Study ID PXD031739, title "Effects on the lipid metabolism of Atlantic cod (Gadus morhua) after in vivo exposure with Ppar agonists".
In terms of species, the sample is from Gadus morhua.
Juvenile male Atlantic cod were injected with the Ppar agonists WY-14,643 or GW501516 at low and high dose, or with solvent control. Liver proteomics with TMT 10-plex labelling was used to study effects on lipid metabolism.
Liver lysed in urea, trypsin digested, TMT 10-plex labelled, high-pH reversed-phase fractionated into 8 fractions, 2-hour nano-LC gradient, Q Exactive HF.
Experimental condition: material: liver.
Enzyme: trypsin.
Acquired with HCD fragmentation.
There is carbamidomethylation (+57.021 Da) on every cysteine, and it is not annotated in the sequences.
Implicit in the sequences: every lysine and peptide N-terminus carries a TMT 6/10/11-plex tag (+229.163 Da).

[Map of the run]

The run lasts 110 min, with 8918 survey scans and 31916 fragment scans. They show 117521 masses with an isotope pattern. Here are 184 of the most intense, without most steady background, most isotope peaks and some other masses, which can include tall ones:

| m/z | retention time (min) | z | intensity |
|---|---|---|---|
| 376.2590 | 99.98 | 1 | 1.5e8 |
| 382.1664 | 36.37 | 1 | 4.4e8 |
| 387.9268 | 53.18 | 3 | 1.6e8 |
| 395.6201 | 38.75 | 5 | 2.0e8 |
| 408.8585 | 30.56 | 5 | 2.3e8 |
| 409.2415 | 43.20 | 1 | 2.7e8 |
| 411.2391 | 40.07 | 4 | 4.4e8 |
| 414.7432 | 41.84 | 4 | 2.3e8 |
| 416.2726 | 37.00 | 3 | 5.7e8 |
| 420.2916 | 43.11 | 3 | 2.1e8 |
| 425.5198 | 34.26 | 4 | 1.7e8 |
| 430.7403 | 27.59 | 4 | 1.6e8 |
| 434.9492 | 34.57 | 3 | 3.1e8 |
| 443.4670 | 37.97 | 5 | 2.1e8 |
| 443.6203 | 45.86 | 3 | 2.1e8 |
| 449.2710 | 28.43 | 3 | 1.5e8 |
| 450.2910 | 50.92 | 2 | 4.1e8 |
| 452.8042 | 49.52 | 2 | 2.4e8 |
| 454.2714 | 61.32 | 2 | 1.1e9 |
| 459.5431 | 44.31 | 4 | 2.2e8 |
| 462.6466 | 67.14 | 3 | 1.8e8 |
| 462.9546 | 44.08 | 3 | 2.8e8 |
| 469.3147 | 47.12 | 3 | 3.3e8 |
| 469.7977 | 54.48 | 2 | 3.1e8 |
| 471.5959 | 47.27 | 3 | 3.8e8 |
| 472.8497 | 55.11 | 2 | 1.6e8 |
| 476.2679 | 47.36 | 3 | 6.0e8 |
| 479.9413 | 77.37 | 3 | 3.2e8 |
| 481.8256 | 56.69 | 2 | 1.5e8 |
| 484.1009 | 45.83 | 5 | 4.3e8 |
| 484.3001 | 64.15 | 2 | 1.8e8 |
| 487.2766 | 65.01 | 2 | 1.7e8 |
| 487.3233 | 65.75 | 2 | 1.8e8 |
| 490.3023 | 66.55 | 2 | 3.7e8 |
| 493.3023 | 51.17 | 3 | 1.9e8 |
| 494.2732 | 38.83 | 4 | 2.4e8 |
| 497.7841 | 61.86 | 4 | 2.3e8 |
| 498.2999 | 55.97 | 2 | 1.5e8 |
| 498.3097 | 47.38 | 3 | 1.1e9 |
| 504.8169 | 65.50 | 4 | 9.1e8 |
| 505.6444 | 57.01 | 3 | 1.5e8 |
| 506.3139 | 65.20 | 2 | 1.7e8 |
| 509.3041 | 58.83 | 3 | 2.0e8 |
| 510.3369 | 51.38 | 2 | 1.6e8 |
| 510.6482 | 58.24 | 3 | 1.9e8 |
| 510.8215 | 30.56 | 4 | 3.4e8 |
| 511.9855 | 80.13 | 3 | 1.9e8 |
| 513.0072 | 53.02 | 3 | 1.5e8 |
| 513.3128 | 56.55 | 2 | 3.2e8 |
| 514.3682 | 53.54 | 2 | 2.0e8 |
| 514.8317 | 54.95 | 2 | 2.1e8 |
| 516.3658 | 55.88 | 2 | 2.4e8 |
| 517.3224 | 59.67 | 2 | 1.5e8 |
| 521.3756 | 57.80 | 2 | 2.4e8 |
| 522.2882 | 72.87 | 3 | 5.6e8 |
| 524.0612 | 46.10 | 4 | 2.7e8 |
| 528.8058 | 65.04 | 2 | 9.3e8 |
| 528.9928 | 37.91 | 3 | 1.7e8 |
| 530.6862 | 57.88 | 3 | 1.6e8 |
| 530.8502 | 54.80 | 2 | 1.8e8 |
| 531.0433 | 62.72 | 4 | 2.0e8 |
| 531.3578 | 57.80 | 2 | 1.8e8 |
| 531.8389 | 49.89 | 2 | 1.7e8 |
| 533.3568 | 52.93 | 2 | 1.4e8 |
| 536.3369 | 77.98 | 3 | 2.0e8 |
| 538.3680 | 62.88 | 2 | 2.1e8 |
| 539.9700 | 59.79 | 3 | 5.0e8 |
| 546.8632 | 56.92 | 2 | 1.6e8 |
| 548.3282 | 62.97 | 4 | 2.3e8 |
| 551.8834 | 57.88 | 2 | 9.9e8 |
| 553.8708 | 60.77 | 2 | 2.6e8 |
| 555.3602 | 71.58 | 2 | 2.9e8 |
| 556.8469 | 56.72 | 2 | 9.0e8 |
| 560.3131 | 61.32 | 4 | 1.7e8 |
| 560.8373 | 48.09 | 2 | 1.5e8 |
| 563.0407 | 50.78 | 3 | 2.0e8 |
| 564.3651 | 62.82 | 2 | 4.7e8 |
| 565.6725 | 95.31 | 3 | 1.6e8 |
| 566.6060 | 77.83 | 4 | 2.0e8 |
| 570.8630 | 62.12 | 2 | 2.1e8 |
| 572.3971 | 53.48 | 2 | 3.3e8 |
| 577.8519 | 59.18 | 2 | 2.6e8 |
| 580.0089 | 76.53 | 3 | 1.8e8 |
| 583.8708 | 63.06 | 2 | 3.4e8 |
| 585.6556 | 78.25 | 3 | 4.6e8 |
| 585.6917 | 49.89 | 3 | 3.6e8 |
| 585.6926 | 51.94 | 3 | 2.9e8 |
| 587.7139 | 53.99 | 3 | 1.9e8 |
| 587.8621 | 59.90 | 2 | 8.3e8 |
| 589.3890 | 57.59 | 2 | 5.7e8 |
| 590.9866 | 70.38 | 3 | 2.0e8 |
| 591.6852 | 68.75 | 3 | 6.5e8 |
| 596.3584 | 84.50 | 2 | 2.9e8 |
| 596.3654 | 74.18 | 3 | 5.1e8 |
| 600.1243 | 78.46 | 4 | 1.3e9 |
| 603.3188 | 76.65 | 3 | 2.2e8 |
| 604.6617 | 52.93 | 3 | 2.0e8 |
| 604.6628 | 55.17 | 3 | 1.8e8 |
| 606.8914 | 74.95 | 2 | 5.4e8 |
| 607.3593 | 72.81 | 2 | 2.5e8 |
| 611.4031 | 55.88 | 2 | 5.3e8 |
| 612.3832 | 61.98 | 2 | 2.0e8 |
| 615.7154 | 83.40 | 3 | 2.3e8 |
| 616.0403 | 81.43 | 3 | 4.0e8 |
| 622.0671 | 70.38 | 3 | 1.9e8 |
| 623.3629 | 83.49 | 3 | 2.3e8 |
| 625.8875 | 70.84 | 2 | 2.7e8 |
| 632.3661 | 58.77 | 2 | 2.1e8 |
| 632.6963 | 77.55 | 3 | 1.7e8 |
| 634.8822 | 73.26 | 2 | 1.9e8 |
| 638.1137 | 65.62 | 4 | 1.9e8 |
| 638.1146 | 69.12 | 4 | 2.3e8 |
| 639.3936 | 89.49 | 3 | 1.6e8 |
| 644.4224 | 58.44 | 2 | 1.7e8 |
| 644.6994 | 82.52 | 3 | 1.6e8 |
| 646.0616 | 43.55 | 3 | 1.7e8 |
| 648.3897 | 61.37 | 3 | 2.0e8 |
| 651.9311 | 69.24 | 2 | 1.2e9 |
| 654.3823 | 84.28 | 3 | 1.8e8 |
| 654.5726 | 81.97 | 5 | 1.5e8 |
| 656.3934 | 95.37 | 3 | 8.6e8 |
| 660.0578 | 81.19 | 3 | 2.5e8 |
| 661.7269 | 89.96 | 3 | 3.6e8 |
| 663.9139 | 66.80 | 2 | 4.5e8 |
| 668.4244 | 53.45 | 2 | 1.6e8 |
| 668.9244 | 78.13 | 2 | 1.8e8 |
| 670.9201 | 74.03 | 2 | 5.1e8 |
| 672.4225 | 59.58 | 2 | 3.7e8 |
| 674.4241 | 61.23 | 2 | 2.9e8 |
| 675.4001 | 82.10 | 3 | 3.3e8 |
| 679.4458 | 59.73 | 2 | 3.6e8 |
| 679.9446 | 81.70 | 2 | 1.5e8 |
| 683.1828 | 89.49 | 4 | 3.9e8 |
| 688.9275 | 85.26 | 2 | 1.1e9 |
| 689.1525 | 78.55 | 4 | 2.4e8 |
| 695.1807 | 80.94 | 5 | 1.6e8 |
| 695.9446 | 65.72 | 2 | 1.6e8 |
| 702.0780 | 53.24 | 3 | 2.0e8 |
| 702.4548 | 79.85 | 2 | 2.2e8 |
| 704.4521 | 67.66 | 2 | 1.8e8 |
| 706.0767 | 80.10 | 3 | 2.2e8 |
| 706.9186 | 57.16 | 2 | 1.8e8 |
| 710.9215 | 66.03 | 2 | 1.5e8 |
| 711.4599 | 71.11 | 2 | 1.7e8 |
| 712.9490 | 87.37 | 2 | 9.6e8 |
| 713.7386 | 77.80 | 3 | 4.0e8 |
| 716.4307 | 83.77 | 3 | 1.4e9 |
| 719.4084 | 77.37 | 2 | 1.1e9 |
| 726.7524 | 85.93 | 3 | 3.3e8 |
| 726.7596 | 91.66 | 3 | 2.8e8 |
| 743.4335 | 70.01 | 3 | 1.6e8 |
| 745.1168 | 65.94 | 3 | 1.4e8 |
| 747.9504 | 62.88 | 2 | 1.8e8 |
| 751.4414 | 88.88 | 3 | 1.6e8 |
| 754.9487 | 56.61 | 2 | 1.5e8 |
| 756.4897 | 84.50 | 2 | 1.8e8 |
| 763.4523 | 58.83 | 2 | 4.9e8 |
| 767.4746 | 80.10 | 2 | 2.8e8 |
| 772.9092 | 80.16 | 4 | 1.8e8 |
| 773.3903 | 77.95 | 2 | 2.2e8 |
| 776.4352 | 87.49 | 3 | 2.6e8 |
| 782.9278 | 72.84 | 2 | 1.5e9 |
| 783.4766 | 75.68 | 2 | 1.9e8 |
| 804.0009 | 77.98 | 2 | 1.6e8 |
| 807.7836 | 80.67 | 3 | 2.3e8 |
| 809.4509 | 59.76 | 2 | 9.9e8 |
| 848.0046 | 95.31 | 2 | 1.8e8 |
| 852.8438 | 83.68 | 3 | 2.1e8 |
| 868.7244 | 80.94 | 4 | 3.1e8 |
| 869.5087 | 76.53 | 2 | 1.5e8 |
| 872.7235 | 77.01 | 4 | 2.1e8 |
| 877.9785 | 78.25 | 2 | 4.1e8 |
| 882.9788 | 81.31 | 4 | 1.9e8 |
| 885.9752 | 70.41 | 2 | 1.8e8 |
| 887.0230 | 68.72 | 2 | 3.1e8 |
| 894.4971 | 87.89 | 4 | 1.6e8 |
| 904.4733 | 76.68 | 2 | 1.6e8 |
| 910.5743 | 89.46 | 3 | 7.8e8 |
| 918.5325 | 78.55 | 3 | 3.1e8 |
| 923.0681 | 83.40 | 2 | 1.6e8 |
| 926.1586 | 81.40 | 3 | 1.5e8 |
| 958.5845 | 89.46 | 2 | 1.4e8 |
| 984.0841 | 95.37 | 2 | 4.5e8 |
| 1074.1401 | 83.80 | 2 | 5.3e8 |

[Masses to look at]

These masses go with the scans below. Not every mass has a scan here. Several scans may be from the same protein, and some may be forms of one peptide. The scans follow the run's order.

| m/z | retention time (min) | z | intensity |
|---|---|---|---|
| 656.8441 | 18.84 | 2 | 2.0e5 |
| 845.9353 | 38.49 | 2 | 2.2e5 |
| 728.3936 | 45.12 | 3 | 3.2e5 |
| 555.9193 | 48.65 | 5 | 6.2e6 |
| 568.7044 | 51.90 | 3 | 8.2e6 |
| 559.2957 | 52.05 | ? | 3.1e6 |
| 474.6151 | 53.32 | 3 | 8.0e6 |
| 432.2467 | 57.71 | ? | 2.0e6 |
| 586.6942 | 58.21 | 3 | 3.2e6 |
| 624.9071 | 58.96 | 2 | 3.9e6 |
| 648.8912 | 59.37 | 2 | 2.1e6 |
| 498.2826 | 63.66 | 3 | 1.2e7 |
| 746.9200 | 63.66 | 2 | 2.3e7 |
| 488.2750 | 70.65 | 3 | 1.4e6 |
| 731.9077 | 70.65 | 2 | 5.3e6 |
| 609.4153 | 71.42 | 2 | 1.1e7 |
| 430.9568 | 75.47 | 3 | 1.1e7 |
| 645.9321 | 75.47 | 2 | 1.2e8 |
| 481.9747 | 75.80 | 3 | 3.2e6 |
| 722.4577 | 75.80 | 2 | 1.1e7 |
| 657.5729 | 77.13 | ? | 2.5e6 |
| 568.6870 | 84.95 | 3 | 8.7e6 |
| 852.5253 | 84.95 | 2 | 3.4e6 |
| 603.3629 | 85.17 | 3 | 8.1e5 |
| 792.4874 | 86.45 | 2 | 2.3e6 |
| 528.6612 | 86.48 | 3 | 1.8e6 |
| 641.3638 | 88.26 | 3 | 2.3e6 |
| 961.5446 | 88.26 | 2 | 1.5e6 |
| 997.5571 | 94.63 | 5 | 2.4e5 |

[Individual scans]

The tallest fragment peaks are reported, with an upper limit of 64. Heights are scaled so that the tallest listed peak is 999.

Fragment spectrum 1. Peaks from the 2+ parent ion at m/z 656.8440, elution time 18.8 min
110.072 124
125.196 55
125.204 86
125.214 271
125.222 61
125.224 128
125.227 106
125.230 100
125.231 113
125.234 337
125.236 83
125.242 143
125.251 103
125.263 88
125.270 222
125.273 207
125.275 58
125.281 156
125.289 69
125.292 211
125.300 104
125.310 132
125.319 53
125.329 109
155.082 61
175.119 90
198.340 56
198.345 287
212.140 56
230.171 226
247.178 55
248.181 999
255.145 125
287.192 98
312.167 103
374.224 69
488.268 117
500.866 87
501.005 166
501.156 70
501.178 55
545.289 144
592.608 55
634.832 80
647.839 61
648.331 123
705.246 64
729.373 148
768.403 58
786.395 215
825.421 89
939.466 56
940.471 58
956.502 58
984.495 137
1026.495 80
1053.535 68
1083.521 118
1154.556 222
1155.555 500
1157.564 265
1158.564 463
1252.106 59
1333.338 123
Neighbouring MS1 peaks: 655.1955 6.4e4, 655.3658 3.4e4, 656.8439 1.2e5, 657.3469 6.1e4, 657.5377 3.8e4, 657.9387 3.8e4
Annotation:
175.119 y1
230.171 whole tag
255.145 y2-NH3
287.192 b1
312.167 y3-NH3
374.224 b2
488.268 b3
545.289 b4
647.839 prec-H2O++
648.331 prec-NH3++
729.373 b6
768.403 y8
786.395 b7
825.421 y9
939.466 y10
940.471 y10 M+1
956.502 a9
984.495 b9
1026.495 y11
Candidate sequences:
- GSNGPSGPTGPR: near certain, 99%

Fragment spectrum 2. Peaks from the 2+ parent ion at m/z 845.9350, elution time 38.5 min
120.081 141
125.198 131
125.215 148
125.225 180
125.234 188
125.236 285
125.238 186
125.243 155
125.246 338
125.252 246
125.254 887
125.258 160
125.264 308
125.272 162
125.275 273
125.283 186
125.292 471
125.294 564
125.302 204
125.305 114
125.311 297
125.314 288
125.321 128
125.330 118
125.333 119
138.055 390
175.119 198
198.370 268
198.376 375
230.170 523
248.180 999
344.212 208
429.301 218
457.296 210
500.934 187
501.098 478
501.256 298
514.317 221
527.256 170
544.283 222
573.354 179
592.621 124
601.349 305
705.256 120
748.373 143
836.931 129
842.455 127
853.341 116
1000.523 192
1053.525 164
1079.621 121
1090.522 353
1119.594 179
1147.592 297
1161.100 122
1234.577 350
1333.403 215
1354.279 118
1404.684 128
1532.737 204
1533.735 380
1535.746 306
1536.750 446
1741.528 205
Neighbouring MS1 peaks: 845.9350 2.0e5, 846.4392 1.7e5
Annotation:
120.081 imm. F
175.119 y1
230.170 whole tag
344.212 b2
429.301 a3
457.296 b3
514.317 b4
527.256 y6-NH3
544.283 y6
573.354 a5
601.349 b5
748.373 y8
836.931 prec-H2O++
842.455 b8
1000.523 b10
1090.522 y12
1119.594 a11
1147.592 b11
1234.577 y14
1404.684 y16
Candidate sequences:
- GGLGSP[Oxidation]GATGFP[Oxidation]GAAGR: likely, 70%
- something else: long shot, 30%

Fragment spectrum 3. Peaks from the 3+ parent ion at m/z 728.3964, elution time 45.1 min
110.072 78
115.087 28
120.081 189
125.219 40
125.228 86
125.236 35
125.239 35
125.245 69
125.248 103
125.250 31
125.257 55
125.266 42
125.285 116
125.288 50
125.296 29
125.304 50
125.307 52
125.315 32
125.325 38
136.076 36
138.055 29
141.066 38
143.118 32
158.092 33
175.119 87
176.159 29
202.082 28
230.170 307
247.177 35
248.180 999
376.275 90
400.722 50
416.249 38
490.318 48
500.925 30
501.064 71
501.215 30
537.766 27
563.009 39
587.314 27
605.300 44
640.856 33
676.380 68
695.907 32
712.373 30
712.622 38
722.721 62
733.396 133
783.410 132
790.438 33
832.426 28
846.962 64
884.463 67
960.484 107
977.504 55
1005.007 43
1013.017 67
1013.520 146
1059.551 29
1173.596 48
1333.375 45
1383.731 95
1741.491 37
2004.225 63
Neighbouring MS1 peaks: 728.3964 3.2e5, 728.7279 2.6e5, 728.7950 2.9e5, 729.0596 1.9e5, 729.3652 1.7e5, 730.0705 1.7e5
Annotation:
158.092 y1-NH3
175.119 y1
230.170 whole tag
400.722 b5++
416.249 b1
587.314 b3
605.300 y5
640.856 b10++
676.380 b11++
722.721 prec-NH3+++
733.396 b12++
783.410 b5-NH3
832.426 y7
846.962 b14++
884.463 y17++
960.484 y9
1059.551 y10
1173.596 y11
1383.731 y13
Candidate sequences:
- WGNGRPLNVGANINSQTR: very likely, 90%

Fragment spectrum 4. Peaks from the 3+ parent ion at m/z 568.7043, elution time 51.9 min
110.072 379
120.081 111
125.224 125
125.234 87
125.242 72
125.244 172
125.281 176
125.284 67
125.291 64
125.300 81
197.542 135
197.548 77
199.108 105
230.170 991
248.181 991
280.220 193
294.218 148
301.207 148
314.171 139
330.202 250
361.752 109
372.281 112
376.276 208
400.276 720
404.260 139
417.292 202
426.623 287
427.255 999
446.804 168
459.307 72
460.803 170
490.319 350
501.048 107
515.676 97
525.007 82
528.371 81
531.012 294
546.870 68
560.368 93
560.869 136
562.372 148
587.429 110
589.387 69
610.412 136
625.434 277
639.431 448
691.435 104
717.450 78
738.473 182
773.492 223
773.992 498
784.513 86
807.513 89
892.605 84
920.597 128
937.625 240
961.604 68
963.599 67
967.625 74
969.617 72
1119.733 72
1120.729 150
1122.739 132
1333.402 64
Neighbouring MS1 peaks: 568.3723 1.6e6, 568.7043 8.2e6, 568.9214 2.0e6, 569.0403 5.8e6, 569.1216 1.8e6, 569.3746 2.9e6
Annotation:
230.170 whole tag
294.218 b1++
330.202 y3
404.260 b3++
427.255 y4
460.803 b4++
528.371 GLK internal
587.429 b1
639.431 b5++
691.435 YGLK internal
784.513 y5
807.513 b3
892.605 a4
920.597 b4
Candidate sequences:
- KYGLKPPTL: near certain, 98%

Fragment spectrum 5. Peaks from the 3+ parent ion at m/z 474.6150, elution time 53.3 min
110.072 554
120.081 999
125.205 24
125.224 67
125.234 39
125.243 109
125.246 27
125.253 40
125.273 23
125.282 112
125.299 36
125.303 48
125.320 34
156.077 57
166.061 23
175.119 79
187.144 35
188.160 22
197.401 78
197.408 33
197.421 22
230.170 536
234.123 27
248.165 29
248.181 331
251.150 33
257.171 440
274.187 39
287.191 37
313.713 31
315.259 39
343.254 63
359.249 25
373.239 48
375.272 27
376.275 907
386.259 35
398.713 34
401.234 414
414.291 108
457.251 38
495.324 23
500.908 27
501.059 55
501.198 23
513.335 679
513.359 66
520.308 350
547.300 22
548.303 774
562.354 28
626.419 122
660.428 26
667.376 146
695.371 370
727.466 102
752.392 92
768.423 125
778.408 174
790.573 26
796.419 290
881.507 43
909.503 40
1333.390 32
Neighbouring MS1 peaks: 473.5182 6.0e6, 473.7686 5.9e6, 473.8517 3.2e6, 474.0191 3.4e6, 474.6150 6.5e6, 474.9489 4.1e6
Annotation:
110.072 imm. H
120.081 imm. F
230.170 whole tag
251.150 LH internal
257.171 y2++
287.191 b1
313.713 y3++
359.249 y1-NH3
373.239 a2
376.275 y1
401.234 b2
495.324 y2-H2O
513.335 y2
520.308 a3
548.303 b3
626.419 y3
667.376 a4
695.371 b4
727.466 y4
768.423 a5
778.408 b5-H2O
796.419 b5
881.507 a6
909.503 b6
Candidate sequences:
- GNFFTLHK: near certain, 99%

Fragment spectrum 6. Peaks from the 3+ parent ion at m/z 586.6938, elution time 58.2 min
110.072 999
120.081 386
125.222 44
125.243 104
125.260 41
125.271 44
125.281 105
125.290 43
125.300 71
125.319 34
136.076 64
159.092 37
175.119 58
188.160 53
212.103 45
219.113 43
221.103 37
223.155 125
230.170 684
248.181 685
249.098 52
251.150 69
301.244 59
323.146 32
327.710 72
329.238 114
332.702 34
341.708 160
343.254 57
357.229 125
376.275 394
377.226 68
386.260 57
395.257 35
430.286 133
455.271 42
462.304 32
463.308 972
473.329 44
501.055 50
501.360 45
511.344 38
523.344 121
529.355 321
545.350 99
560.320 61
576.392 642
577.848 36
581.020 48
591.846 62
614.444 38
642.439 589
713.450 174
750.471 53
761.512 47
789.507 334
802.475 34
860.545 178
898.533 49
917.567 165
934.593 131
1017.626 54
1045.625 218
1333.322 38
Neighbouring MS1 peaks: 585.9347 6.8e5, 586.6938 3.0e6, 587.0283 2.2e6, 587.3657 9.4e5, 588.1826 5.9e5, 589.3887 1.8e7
Annotation:
110.072 imm. H
120.081 imm. F
230.170 whole tag
332.702 b4-H2O++
341.708 b4++
343.254 b1
376.275 y1
377.226 b5++
455.271 b7++
523.344 y2
545.350 b3
581.020 prec-NH3+++
750.471 y4
Candidate sequences:
- LTTHAVGVNIFK: very likely, 85%
- something else: long shot, 15%

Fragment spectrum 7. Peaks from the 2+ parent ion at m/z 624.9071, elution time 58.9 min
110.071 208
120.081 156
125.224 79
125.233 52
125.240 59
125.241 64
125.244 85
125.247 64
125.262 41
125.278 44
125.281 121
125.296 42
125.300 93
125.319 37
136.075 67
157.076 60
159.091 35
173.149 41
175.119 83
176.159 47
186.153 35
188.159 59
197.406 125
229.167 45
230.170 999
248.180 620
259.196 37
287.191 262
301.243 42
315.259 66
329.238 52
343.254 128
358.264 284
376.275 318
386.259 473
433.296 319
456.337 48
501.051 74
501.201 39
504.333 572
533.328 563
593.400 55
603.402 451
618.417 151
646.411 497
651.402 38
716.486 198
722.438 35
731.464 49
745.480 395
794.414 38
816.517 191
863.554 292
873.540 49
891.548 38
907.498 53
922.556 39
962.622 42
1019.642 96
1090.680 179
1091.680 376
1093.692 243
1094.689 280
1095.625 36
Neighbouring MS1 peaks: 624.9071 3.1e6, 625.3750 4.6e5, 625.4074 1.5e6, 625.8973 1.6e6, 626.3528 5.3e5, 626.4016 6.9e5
Annotation:
120.081 imm. F
230.170 whole tag
259.196 a1
287.191 b1
358.264 a2
376.275 y1
386.259 b2
433.296 y2
504.333 y3
533.328 b3
603.402 y4
618.417 a4
646.411 b4
716.486 y5
745.480 b5
816.517 b6
863.554 y6
873.540 b7
962.622 y7
Candidate sequences:
- GVFIVAGK: near certain, 99%

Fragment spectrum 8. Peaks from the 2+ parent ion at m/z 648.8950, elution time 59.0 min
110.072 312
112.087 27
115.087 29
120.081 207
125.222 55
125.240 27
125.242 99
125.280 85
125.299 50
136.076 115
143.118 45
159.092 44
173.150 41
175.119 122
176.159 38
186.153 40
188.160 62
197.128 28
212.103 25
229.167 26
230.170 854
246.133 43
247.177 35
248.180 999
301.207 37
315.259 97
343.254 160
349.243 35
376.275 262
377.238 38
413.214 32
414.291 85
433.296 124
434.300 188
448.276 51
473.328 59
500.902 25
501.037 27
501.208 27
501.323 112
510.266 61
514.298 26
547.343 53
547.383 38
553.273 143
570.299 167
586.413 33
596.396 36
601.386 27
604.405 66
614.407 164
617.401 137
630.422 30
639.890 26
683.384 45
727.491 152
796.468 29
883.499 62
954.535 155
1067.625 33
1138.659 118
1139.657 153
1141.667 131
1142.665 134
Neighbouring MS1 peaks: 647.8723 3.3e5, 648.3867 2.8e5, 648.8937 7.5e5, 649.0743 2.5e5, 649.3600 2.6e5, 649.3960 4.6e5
Annotation:
112.087 imm. R-NH3
175.119 y1
230.170 whole tag
315.259 a1
343.254 b1
414.291 b2
473.328 a3
501.323 b3
553.273 y5-NH3
570.299 y5
586.413 a4
596.396 b4-H2O
614.407 b4
639.890 prec-H2O++
683.384 y6
727.491 b5
796.468 y7
883.499 y8
954.535 y9
Candidate sequences:
- IASLLPPNSR: near certain, 99%

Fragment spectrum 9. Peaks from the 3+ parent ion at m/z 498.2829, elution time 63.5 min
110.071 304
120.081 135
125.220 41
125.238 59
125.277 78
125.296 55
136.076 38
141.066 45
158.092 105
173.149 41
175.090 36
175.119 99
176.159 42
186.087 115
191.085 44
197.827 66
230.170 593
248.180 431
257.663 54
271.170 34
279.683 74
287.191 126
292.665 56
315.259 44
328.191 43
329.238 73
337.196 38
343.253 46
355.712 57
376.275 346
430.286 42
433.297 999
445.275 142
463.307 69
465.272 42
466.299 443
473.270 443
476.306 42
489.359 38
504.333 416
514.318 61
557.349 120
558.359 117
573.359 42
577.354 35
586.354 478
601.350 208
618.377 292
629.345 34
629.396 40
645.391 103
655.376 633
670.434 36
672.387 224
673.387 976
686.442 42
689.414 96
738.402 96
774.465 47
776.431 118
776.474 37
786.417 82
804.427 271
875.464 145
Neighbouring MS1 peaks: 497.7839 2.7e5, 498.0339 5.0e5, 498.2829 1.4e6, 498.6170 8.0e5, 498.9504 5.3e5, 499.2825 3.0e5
Annotation:
158.092 AN-CO internal
186.087 AN internal
230.170 whole tag
287.191 b1
376.275 y1
433.297 y2
445.275 a2
473.270 b2
504.333 y3
558.359 a3
586.354 b3
601.350 y4-NH3
618.377 y4
645.391 a4
655.376 b4-H2O
672.387 y5-NH3
673.387 b4
689.414 y5
776.431 a5
786.417 b5-H2O
804.427 b5
875.464 b6
Candidate sequences:
- GWLSMANAGK: near certain, 99%

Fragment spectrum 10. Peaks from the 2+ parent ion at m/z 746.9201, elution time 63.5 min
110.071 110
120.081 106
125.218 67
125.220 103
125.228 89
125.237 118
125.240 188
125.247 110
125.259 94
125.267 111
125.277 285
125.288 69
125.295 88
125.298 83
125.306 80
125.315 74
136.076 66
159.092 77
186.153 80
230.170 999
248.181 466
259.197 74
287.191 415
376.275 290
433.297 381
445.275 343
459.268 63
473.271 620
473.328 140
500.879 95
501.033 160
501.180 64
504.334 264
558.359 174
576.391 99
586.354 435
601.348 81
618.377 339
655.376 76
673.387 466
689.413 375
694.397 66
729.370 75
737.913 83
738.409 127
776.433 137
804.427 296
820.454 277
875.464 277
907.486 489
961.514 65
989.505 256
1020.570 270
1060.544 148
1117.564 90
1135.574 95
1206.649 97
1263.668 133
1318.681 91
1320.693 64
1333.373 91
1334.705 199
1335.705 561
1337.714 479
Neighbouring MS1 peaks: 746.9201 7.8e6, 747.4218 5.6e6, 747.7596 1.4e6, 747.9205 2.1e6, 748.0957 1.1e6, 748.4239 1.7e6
The same neutral mass as scan 9, in a different charge state and at about the same time. Recurring here: that scan's b4, b5, b6, y1, y2, y3, y4 and y5.
Annotation:
159.092 imm. W
230.170 whole tag
259.197 a1
287.191 b1
376.275 y1
433.297 y2
445.275 a2
473.271 b2
504.334 y3
558.359 a3
586.354 b3
601.348 y4-NH3
618.377 y4
655.376 b4-H2O
673.387 b4
689.413 y5
737.913 prec-H2O++
738.409 prec-NH3++
776.433 a5
804.427 b5
820.454 y6
875.464 b6
907.486 y7
961.514 a7
989.505 b7
1020.570 y8
1060.544 b8
1117.564 b9
1206.649 y9
Candidate sequences:
- GWLSMANAGK: near certain, 99%

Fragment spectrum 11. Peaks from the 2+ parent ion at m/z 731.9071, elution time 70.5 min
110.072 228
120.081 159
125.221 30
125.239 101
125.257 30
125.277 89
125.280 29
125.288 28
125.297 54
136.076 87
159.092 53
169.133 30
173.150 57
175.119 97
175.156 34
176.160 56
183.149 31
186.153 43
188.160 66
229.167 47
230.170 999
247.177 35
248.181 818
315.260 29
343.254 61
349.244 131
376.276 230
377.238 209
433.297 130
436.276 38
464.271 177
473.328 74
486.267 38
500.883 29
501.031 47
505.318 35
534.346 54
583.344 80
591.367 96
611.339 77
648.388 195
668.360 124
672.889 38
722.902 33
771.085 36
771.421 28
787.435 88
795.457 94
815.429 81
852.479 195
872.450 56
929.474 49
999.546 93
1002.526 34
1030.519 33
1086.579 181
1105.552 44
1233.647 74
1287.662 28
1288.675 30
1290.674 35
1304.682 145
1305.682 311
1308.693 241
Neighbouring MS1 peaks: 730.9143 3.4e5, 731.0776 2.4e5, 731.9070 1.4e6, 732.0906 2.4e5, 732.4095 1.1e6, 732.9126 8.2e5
Annotation:
120.081 imm. F
230.170 whole tag
349.244 a1
376.276 y1
377.238 b1
433.297 y2
436.276 a2
464.271 b2
534.346 y3
583.344 a3
591.367 y4
611.339 b3
648.388 y5
668.360 b4
722.902 prec-H2O++
787.435 a5
795.457 y6
815.429 b5
852.479 y7
872.450 b6
929.474 b7
999.546 y8
1002.526 a8
1030.519 b8
1086.579 y9
Candidate sequences:
- FSFGFGGTGK: near certain, 99%

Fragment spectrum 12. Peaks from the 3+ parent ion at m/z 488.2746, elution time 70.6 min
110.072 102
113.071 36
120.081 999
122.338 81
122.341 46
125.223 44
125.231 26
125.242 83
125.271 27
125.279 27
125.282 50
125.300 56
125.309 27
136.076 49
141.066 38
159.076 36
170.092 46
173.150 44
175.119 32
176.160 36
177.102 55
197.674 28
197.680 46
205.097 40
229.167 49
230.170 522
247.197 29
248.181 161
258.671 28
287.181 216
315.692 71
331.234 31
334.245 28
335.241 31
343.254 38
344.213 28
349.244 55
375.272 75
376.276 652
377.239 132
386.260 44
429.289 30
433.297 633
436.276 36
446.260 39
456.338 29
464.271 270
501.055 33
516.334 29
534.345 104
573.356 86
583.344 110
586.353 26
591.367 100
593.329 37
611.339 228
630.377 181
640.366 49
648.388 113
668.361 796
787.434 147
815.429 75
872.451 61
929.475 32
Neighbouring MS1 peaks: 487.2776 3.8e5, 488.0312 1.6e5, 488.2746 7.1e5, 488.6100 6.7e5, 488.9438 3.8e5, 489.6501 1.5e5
Same neutral mass as scan 11, at another charge and at about the same time. Shared peaks include scan 11's b5, b6, b7, y1, y2, y3, y4 and y5.
Annotation:
120.081 imm. F
141.066 GT-H2O internal
159.076 GT internal
177.102 FG-CO internal
205.097 FG internal
230.170 whole tag
258.671 y3-H2O++
287.181 y4-H2O++
315.692 y5-H2O++
349.244 a1
376.276 y1
377.239 b1
433.297 y2
436.276 a2
446.260 b2-H2O
464.271 b2
516.334 y3-H2O
534.345 y3
573.356 y4-H2O
583.344 a3
591.367 y4
593.329 b3-H2O
611.339 b3
630.377 y5-H2O
640.366 a4
648.388 y5
668.361 b4
787.434 a5
815.429 b5
872.451 b6
929.475 b7
Candidate sequences:
- FSFGFGGTGK: near certain, 99%

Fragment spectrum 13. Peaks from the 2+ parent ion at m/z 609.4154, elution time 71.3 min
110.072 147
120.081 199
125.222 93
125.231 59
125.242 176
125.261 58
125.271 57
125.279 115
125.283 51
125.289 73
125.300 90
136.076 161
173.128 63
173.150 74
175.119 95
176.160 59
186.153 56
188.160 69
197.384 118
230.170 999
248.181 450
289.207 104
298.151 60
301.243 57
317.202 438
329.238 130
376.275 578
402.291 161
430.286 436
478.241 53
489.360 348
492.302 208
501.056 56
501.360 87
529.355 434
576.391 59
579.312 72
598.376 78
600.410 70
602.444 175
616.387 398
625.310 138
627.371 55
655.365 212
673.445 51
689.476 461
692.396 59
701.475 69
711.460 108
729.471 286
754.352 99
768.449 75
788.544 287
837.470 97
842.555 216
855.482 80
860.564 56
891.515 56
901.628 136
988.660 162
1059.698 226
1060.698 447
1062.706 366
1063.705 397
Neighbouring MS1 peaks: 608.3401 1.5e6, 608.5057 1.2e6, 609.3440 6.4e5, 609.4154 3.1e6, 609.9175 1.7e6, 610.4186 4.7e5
Annotation:
230.170 whole tag
289.207 a1
317.202 b1
376.275 y1
402.291 a2
430.286 b2
489.360 y2
501.360 a3
529.355 b3
598.376 b4-H2O
600.410 prec-H2O++
602.444 y3
616.387 b4
689.476 y4
701.475 a5
711.460 b5-H2O
729.471 b5
788.544 y5
842.555 b6
901.628 y6
Candidate sequences:
- SLVSLLK: near certain, 99%

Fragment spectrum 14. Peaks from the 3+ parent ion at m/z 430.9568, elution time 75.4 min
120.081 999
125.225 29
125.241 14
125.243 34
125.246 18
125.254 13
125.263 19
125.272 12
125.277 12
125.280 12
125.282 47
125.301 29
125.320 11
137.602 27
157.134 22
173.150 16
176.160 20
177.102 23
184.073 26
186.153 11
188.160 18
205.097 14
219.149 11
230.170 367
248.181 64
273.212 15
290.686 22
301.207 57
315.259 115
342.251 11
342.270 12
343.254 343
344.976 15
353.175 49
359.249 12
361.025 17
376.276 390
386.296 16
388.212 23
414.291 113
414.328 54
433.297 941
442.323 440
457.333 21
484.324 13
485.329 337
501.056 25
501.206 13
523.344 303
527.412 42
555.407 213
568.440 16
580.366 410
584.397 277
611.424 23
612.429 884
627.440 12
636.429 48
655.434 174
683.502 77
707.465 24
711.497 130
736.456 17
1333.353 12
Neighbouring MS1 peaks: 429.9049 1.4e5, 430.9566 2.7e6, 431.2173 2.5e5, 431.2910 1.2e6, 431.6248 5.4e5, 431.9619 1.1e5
Annotation:
120.081 imm. F
177.102 FG-CO internal
205.097 FG internal
230.170 whole tag
290.686 y3++
315.259 a1
343.254 b1
359.249 y1-NH3
376.276 y1
414.328 a2
433.297 y2
442.323 b2
527.412 a3
555.407 b3
580.366 y3
612.429 b4
683.502 a5
711.497 b5
736.456 y5
Candidate sequences:
- IVIGVFGK: near certain, 99%

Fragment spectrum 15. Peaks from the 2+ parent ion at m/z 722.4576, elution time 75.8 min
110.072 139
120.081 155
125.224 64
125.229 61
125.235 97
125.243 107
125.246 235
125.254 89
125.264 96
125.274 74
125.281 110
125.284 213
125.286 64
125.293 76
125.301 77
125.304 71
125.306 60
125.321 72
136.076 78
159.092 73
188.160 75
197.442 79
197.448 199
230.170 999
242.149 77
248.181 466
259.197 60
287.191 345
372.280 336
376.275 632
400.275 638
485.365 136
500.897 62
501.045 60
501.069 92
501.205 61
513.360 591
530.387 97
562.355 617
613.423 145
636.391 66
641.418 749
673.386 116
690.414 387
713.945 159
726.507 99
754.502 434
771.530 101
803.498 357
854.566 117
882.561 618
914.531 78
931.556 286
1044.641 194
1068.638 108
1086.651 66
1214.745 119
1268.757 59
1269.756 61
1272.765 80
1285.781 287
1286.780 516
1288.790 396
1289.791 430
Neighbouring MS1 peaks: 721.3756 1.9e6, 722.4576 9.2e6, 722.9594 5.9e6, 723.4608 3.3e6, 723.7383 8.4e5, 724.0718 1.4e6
Annotation:
159.092 imm. W
230.170 whole tag
242.149 LQ internal
259.197 a1
287.191 b1
372.280 a2
376.275 y1
400.275 b2
485.365 a3
513.360 b3
562.355 y2
613.423 a4
641.418 b4
673.386 y3-NH3
690.414 y3
713.945 prec-NH3++
726.507 a5
754.502 b5
803.498 y4
854.566 a6
882.561 b6
914.531 y5-NH3
931.556 y5
1044.641 y6
1068.638 b7
Candidate sequences:
- GLLQLQWK: near certain, 99%

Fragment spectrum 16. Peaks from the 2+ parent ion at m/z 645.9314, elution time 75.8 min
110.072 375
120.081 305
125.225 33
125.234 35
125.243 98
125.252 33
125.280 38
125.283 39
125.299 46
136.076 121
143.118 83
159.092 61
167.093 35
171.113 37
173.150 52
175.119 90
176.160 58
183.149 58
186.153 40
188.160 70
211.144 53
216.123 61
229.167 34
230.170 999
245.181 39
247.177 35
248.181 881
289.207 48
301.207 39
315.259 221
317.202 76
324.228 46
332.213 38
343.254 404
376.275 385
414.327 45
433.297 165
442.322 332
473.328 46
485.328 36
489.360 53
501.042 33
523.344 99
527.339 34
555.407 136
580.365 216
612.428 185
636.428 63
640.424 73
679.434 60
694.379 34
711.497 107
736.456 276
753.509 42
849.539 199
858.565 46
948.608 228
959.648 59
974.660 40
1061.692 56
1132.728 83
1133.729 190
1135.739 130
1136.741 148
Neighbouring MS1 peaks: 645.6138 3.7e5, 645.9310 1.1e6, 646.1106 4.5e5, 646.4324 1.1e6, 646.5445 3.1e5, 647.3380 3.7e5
Same neutral mass as scan 14, at another charge and at about the same time. The peaks in common include scan 14's b2, b3, b4, b5, y1, y2, y3 and y5.
Annotation:
120.081 imm. F
230.170 whole tag
315.259 a1
343.254 b1
376.275 y1
414.327 a2
433.297 y2
442.322 b2
555.407 b3
580.365 y3
612.428 b4
679.434 y4
711.497 b5
736.456 y5
849.539 y6
858.565 b6
948.608 y7
Candidate sequences:
- IVIGVFGK: near certain, 99%

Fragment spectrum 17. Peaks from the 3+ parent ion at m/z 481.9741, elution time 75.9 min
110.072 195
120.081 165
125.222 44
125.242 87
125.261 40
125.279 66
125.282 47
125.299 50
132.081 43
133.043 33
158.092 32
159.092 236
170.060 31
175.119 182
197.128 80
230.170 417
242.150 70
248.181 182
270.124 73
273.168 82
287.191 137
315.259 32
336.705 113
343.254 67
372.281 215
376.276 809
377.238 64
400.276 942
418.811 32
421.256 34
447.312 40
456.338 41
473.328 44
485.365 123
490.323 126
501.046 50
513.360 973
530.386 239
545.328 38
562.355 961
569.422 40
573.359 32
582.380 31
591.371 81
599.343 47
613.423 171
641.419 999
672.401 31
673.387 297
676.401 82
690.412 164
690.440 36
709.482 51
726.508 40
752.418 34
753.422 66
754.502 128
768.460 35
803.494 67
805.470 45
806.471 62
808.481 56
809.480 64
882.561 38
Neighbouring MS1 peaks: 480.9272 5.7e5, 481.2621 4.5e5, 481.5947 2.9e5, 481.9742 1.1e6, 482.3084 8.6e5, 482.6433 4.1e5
Same neutral mass as scan 15, in a different charge state and at about the same time. Recurring here: scan 15's b3, b4, b5, b6, y1, y2, y3 and y4.
Annotation:
159.092 imm. W
230.170 whole tag
242.150 LQ internal
273.168 y2-NH3++
287.191 b1
372.281 a2
376.276 y1
400.276 b2
485.365 a3
513.360 b3
545.328 y2-NH3
562.355 y2
613.423 a4
641.419 b4
672.401 y3-H2O
673.387 y3-NH3
690.412 y3
726.508 a5
754.502 b5
803.494 y4
882.561 b6
Candidate sequences:
- GLLQLQWK: near certain, 99%

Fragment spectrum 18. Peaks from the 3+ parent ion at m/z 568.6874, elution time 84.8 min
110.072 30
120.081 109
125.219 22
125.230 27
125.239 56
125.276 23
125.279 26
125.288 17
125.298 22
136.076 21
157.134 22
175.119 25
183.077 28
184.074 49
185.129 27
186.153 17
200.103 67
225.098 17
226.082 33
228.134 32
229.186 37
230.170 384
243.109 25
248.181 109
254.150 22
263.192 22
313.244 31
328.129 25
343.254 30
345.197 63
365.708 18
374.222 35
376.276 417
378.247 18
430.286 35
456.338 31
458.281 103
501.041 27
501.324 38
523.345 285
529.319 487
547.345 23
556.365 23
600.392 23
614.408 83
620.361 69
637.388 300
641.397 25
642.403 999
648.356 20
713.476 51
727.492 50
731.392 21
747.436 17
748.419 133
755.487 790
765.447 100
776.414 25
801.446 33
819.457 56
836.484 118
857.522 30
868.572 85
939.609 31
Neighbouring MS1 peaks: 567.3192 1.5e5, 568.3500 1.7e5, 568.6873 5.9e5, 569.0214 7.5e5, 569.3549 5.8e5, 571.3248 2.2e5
Annotation:
120.081 imm. F
157.134 LA-CO internal
185.129 LA internal
200.103 AQ internal
230.170 whole tag
243.109 QN internal
345.197 b1
376.276 y1
430.286 a2
458.281 b2
501.324 a3
523.345 y2
529.319 b3
614.408 a4
620.361 y3-NH3
637.388 y3
642.403 b4
727.492 a5
747.436 y4-H2O
748.419 y4-NH3
755.487 b5
765.447 y4
819.457 y5-NH3
836.484 y5
868.572 b6
939.609 b7
Candidate sequences:
- DLALLIAQNFK: near certain, 99%

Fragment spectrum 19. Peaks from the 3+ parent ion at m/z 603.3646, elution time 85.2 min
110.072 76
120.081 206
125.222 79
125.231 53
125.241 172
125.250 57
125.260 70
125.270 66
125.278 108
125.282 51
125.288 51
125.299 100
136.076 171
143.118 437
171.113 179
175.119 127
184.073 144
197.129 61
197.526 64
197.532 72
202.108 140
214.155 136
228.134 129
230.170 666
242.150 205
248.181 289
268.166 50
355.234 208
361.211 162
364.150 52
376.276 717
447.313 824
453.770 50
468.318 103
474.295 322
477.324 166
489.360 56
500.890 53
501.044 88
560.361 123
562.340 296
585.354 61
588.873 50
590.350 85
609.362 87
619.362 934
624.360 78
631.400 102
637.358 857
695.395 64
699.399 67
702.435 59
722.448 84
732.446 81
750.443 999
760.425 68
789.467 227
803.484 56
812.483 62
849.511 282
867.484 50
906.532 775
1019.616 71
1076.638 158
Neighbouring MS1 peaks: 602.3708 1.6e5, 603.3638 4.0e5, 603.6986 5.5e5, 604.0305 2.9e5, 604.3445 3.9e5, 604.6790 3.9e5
Annotation:
136.076 imm. Y
143.118 GL-CO internal
171.113 GL internal
228.134 GLG internal
230.170 whole tag
361.211 b1
376.276 y1
447.313 y2
474.295 b2
562.340 y3
609.362 a3
619.362 y4
637.358 b3
722.448 a4
732.446 y5
750.443 b4
789.467 y6
849.511 b5
906.532 b6
1019.616 b7
1076.638 b8
Candidate sequences:
- MLYLVGLGLGDAK: near certain, 99%

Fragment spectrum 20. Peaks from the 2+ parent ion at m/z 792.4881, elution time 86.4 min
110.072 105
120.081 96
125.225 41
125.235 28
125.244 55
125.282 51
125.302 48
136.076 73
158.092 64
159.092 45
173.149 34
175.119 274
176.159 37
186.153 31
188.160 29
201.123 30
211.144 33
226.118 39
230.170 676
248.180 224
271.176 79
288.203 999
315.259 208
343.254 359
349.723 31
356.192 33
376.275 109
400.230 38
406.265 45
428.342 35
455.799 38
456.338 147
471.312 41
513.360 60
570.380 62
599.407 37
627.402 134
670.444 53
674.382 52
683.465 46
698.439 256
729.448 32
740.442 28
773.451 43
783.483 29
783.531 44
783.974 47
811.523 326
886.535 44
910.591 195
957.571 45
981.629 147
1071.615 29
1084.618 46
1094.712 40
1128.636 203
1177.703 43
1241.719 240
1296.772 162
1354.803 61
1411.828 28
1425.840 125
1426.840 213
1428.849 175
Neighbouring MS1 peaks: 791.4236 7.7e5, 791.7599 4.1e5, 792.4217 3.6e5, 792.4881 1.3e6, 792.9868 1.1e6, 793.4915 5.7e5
Annotation:
158.092 y1-NH3
175.119 y1
201.123 LS internal
230.170 whole tag
271.176 y2-NH3
288.203 y2
315.259 a1
343.254 b1
356.192 LGNA internal
428.342 a2
456.338 b2
513.360 b3
599.407 a4
627.402 b4
670.444 a5
674.382 y6
698.439 b5
773.451 y7
783.483 prec-H2O++
783.531 a6
783.974 prec-NH3++
811.523 b6
886.535 y8
910.591 b7
957.571 y9
981.629 b8
1071.615 y10
1094.712 b9
1128.636 y11
1241.719 y12
1296.772 b11
Candidate sequences:
- LLGNALVALSDLR: near certain, 99%

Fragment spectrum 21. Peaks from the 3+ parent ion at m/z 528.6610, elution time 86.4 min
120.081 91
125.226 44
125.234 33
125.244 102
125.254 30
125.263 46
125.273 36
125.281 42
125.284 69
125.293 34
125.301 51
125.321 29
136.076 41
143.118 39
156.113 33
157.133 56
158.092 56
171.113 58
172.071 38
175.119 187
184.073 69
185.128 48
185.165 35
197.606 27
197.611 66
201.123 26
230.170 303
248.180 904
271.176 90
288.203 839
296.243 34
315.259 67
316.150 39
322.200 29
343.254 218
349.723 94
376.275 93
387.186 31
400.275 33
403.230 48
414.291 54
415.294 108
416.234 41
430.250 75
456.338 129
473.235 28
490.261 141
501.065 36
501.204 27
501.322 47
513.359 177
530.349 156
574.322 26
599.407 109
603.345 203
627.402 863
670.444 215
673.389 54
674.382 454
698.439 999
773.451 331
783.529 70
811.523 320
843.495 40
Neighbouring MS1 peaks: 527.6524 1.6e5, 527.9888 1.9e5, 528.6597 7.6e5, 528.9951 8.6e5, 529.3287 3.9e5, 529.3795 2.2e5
The same neutral mass as scan 20, in a different charge state and at about the same time. Shared peaks include scan 20's b3, b4, b5, b6, y1, y2, y6 and y7.
Annotation:
143.118 LG-CO internal
157.133 AL-CO internal
158.092 y1-NH3
171.113 LG internal
172.071 GN internal
175.119 y1
185.128 AL internal
201.123 LS internal
230.170 whole tag
271.176 y2-NH3
288.203 y2
315.259 a1
316.150 LSD internal
343.254 b1
387.186 ALSD internal
403.230 y3
456.338 b2
473.235 y4-NH3
490.261 y4
513.359 b3
599.407 a4
603.345 y5
627.402 b4
670.444 a5
674.382 y6
698.439 b5
773.451 y7
783.529 a6
811.523 b6
Candidate sequences:
- LLGNALVALSDLR: near certain, 99%

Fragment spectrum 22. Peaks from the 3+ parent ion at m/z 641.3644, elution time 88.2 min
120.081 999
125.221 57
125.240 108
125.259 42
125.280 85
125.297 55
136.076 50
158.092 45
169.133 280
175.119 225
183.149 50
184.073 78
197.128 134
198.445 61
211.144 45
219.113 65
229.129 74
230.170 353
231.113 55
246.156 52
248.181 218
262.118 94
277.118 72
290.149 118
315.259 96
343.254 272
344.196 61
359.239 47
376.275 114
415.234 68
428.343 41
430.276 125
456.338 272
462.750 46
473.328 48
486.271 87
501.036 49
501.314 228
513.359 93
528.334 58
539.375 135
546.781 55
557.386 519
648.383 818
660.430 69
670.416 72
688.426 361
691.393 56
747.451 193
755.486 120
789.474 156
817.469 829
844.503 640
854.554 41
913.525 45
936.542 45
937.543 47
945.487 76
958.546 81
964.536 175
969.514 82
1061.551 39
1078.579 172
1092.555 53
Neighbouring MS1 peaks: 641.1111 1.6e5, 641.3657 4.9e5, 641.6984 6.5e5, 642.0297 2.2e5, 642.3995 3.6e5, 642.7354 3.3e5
Annotation:
120.081 imm. F
158.092 y1-NH3
169.133 PV-CO internal
175.119 y1
197.128 PV internal
219.113 FA internal
229.129 y2-NH3
230.170 whole tag
246.156 y2
262.118 FN internal
277.118 EF internal
290.149 FAA internal
315.259 a1
343.254 b1
344.196 PVF internal
359.239 y3
415.234 PVFA internal
428.343 a2
430.276 y4
456.338 b2
486.271 PVFAA internal
501.314 y5
539.375 b3-H2O
557.386 b3
648.383 y6
660.430 a4
670.416 b4-H2O
688.426 b4
747.451 y7
789.474 a5
817.469 b5
844.503 y8
936.542 a6
937.543 a6 M+1
958.546 y9
964.536 b6
1061.551 b7-NH3
1078.579 b7
Candidate sequences:
- LITMEFNPVFAAIAR: near certain, 99%

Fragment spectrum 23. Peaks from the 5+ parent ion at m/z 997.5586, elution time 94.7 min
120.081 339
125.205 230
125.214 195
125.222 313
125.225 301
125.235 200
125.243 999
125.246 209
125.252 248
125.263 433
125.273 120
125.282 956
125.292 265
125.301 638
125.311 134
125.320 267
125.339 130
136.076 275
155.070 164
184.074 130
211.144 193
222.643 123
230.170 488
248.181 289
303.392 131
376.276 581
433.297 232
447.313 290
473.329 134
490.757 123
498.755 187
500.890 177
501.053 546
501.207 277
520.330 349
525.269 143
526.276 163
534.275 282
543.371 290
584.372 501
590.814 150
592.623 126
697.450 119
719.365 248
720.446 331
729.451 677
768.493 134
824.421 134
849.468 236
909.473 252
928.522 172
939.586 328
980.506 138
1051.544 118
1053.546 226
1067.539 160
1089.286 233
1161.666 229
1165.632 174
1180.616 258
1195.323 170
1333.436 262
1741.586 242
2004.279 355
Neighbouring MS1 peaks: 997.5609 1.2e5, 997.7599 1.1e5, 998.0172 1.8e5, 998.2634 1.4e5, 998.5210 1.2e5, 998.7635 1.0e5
Annotation: none made
Candidate sequences: not identified

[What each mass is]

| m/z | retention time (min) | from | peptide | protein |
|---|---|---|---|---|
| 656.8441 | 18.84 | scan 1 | GSNGPSGPTGPR | col1a1b |
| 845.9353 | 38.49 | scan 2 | GGLGSP[Oxidation]GATGFP[Oxidation]GAAGR (uncertain) | col1a1b, if the peptide is right |
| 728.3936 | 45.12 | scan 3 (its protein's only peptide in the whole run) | WGNGRPLNVGANINSQTR | riox1 (rests on one peptide) |
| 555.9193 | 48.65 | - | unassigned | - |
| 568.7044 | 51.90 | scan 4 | KYGLKPPTL | Mitochondrial import receptor subunit TOM70 (A0A8C5ARF0) |
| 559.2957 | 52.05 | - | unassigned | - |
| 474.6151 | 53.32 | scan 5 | GNFFTLHK | aarsd1 |
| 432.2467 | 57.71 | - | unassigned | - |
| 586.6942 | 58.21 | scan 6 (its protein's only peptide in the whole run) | LTTHAVGVNIFK | mrpl54 (rests on one peptide) |
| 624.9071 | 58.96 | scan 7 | GVFIVAGK | acaa2 |
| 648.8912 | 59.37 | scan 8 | IASLLPPNSR | comtb |
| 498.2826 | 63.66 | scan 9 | GWLSMANAGK | ppib |
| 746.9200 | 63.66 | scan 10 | GWLSMANAGK | ppib |
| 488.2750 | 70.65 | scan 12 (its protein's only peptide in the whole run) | FSFGFGGTGK | ATP-dependent RNA helicase (A0A8C4ZFE2) (rests on one peptide) |
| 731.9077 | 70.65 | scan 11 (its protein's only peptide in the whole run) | FSFGFGGTGK | ATP-dependent RNA helicase (A0A8C4ZFE2) (rests on one peptide) |
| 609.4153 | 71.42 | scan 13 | SLVSLLK | aarsd1 |
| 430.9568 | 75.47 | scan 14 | IVIGVFGK | ppib |
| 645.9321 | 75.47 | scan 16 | IVIGVFGK | ppib |
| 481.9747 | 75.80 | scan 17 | GLLQLQWK | Mitochondrial import receptor subunit TOM70 (A0A8C5ARF0) |
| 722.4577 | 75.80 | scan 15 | GLLQLQWK | Mitochondrial import receptor subunit TOM70 (A0A8C5ARF0) |
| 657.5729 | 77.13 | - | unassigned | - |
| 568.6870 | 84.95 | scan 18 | DLALLIAQNFK | aarsd1 |
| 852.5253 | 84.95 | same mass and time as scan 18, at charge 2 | DLALLIAQNFK | aarsd1 |
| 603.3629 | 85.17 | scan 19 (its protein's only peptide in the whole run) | MLYLVGLGLGDAK | diphthine methyl ester synthase (A0A8C4ZHQ4) (rests on one peptide) |
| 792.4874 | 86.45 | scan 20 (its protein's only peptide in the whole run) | LLGNALVALSDLR | bag6 (rests on one peptide) |
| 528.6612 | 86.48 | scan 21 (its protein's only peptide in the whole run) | LLGNALVALSDLR | bag6 (rests on one peptide) |
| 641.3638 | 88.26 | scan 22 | LITMEFNPVFAAIAR | comtb |
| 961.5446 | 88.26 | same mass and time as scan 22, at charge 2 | LITMEFNPVFAAIAR | comtb |
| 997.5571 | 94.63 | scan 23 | unassigned | - |

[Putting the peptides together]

- Scans 4, 15 and 17: 2 peptides of Mitochondrial import receptor subunit TOM70 (A0A8C5ARF0). These scans cover residues 491-498 and 574-582 of its 582 residues.
- Scans 5, 13 and 18: 3 peptides of Alanyl-transfer RNA synthetases family profile domain-containing protein (aarsd1, A0A8C5F7X7). These scans cover residues 258-264, 294-304 and 310-317 of its 411 residues.
- Scans 8 and 22: 2 peptides of catechol O-methyltransferase (comtb, A0A8C4YXT2). These scans cover residues 126-150 of its 264 residues.
- Scans 9, 10, 14 and 16: 2 peptides of Peptidyl-prolyl cis-trans isomerase (ppib, A0A8C4ZSH5). These scans cover residues 60-67 and 136-145 of its 216 residues.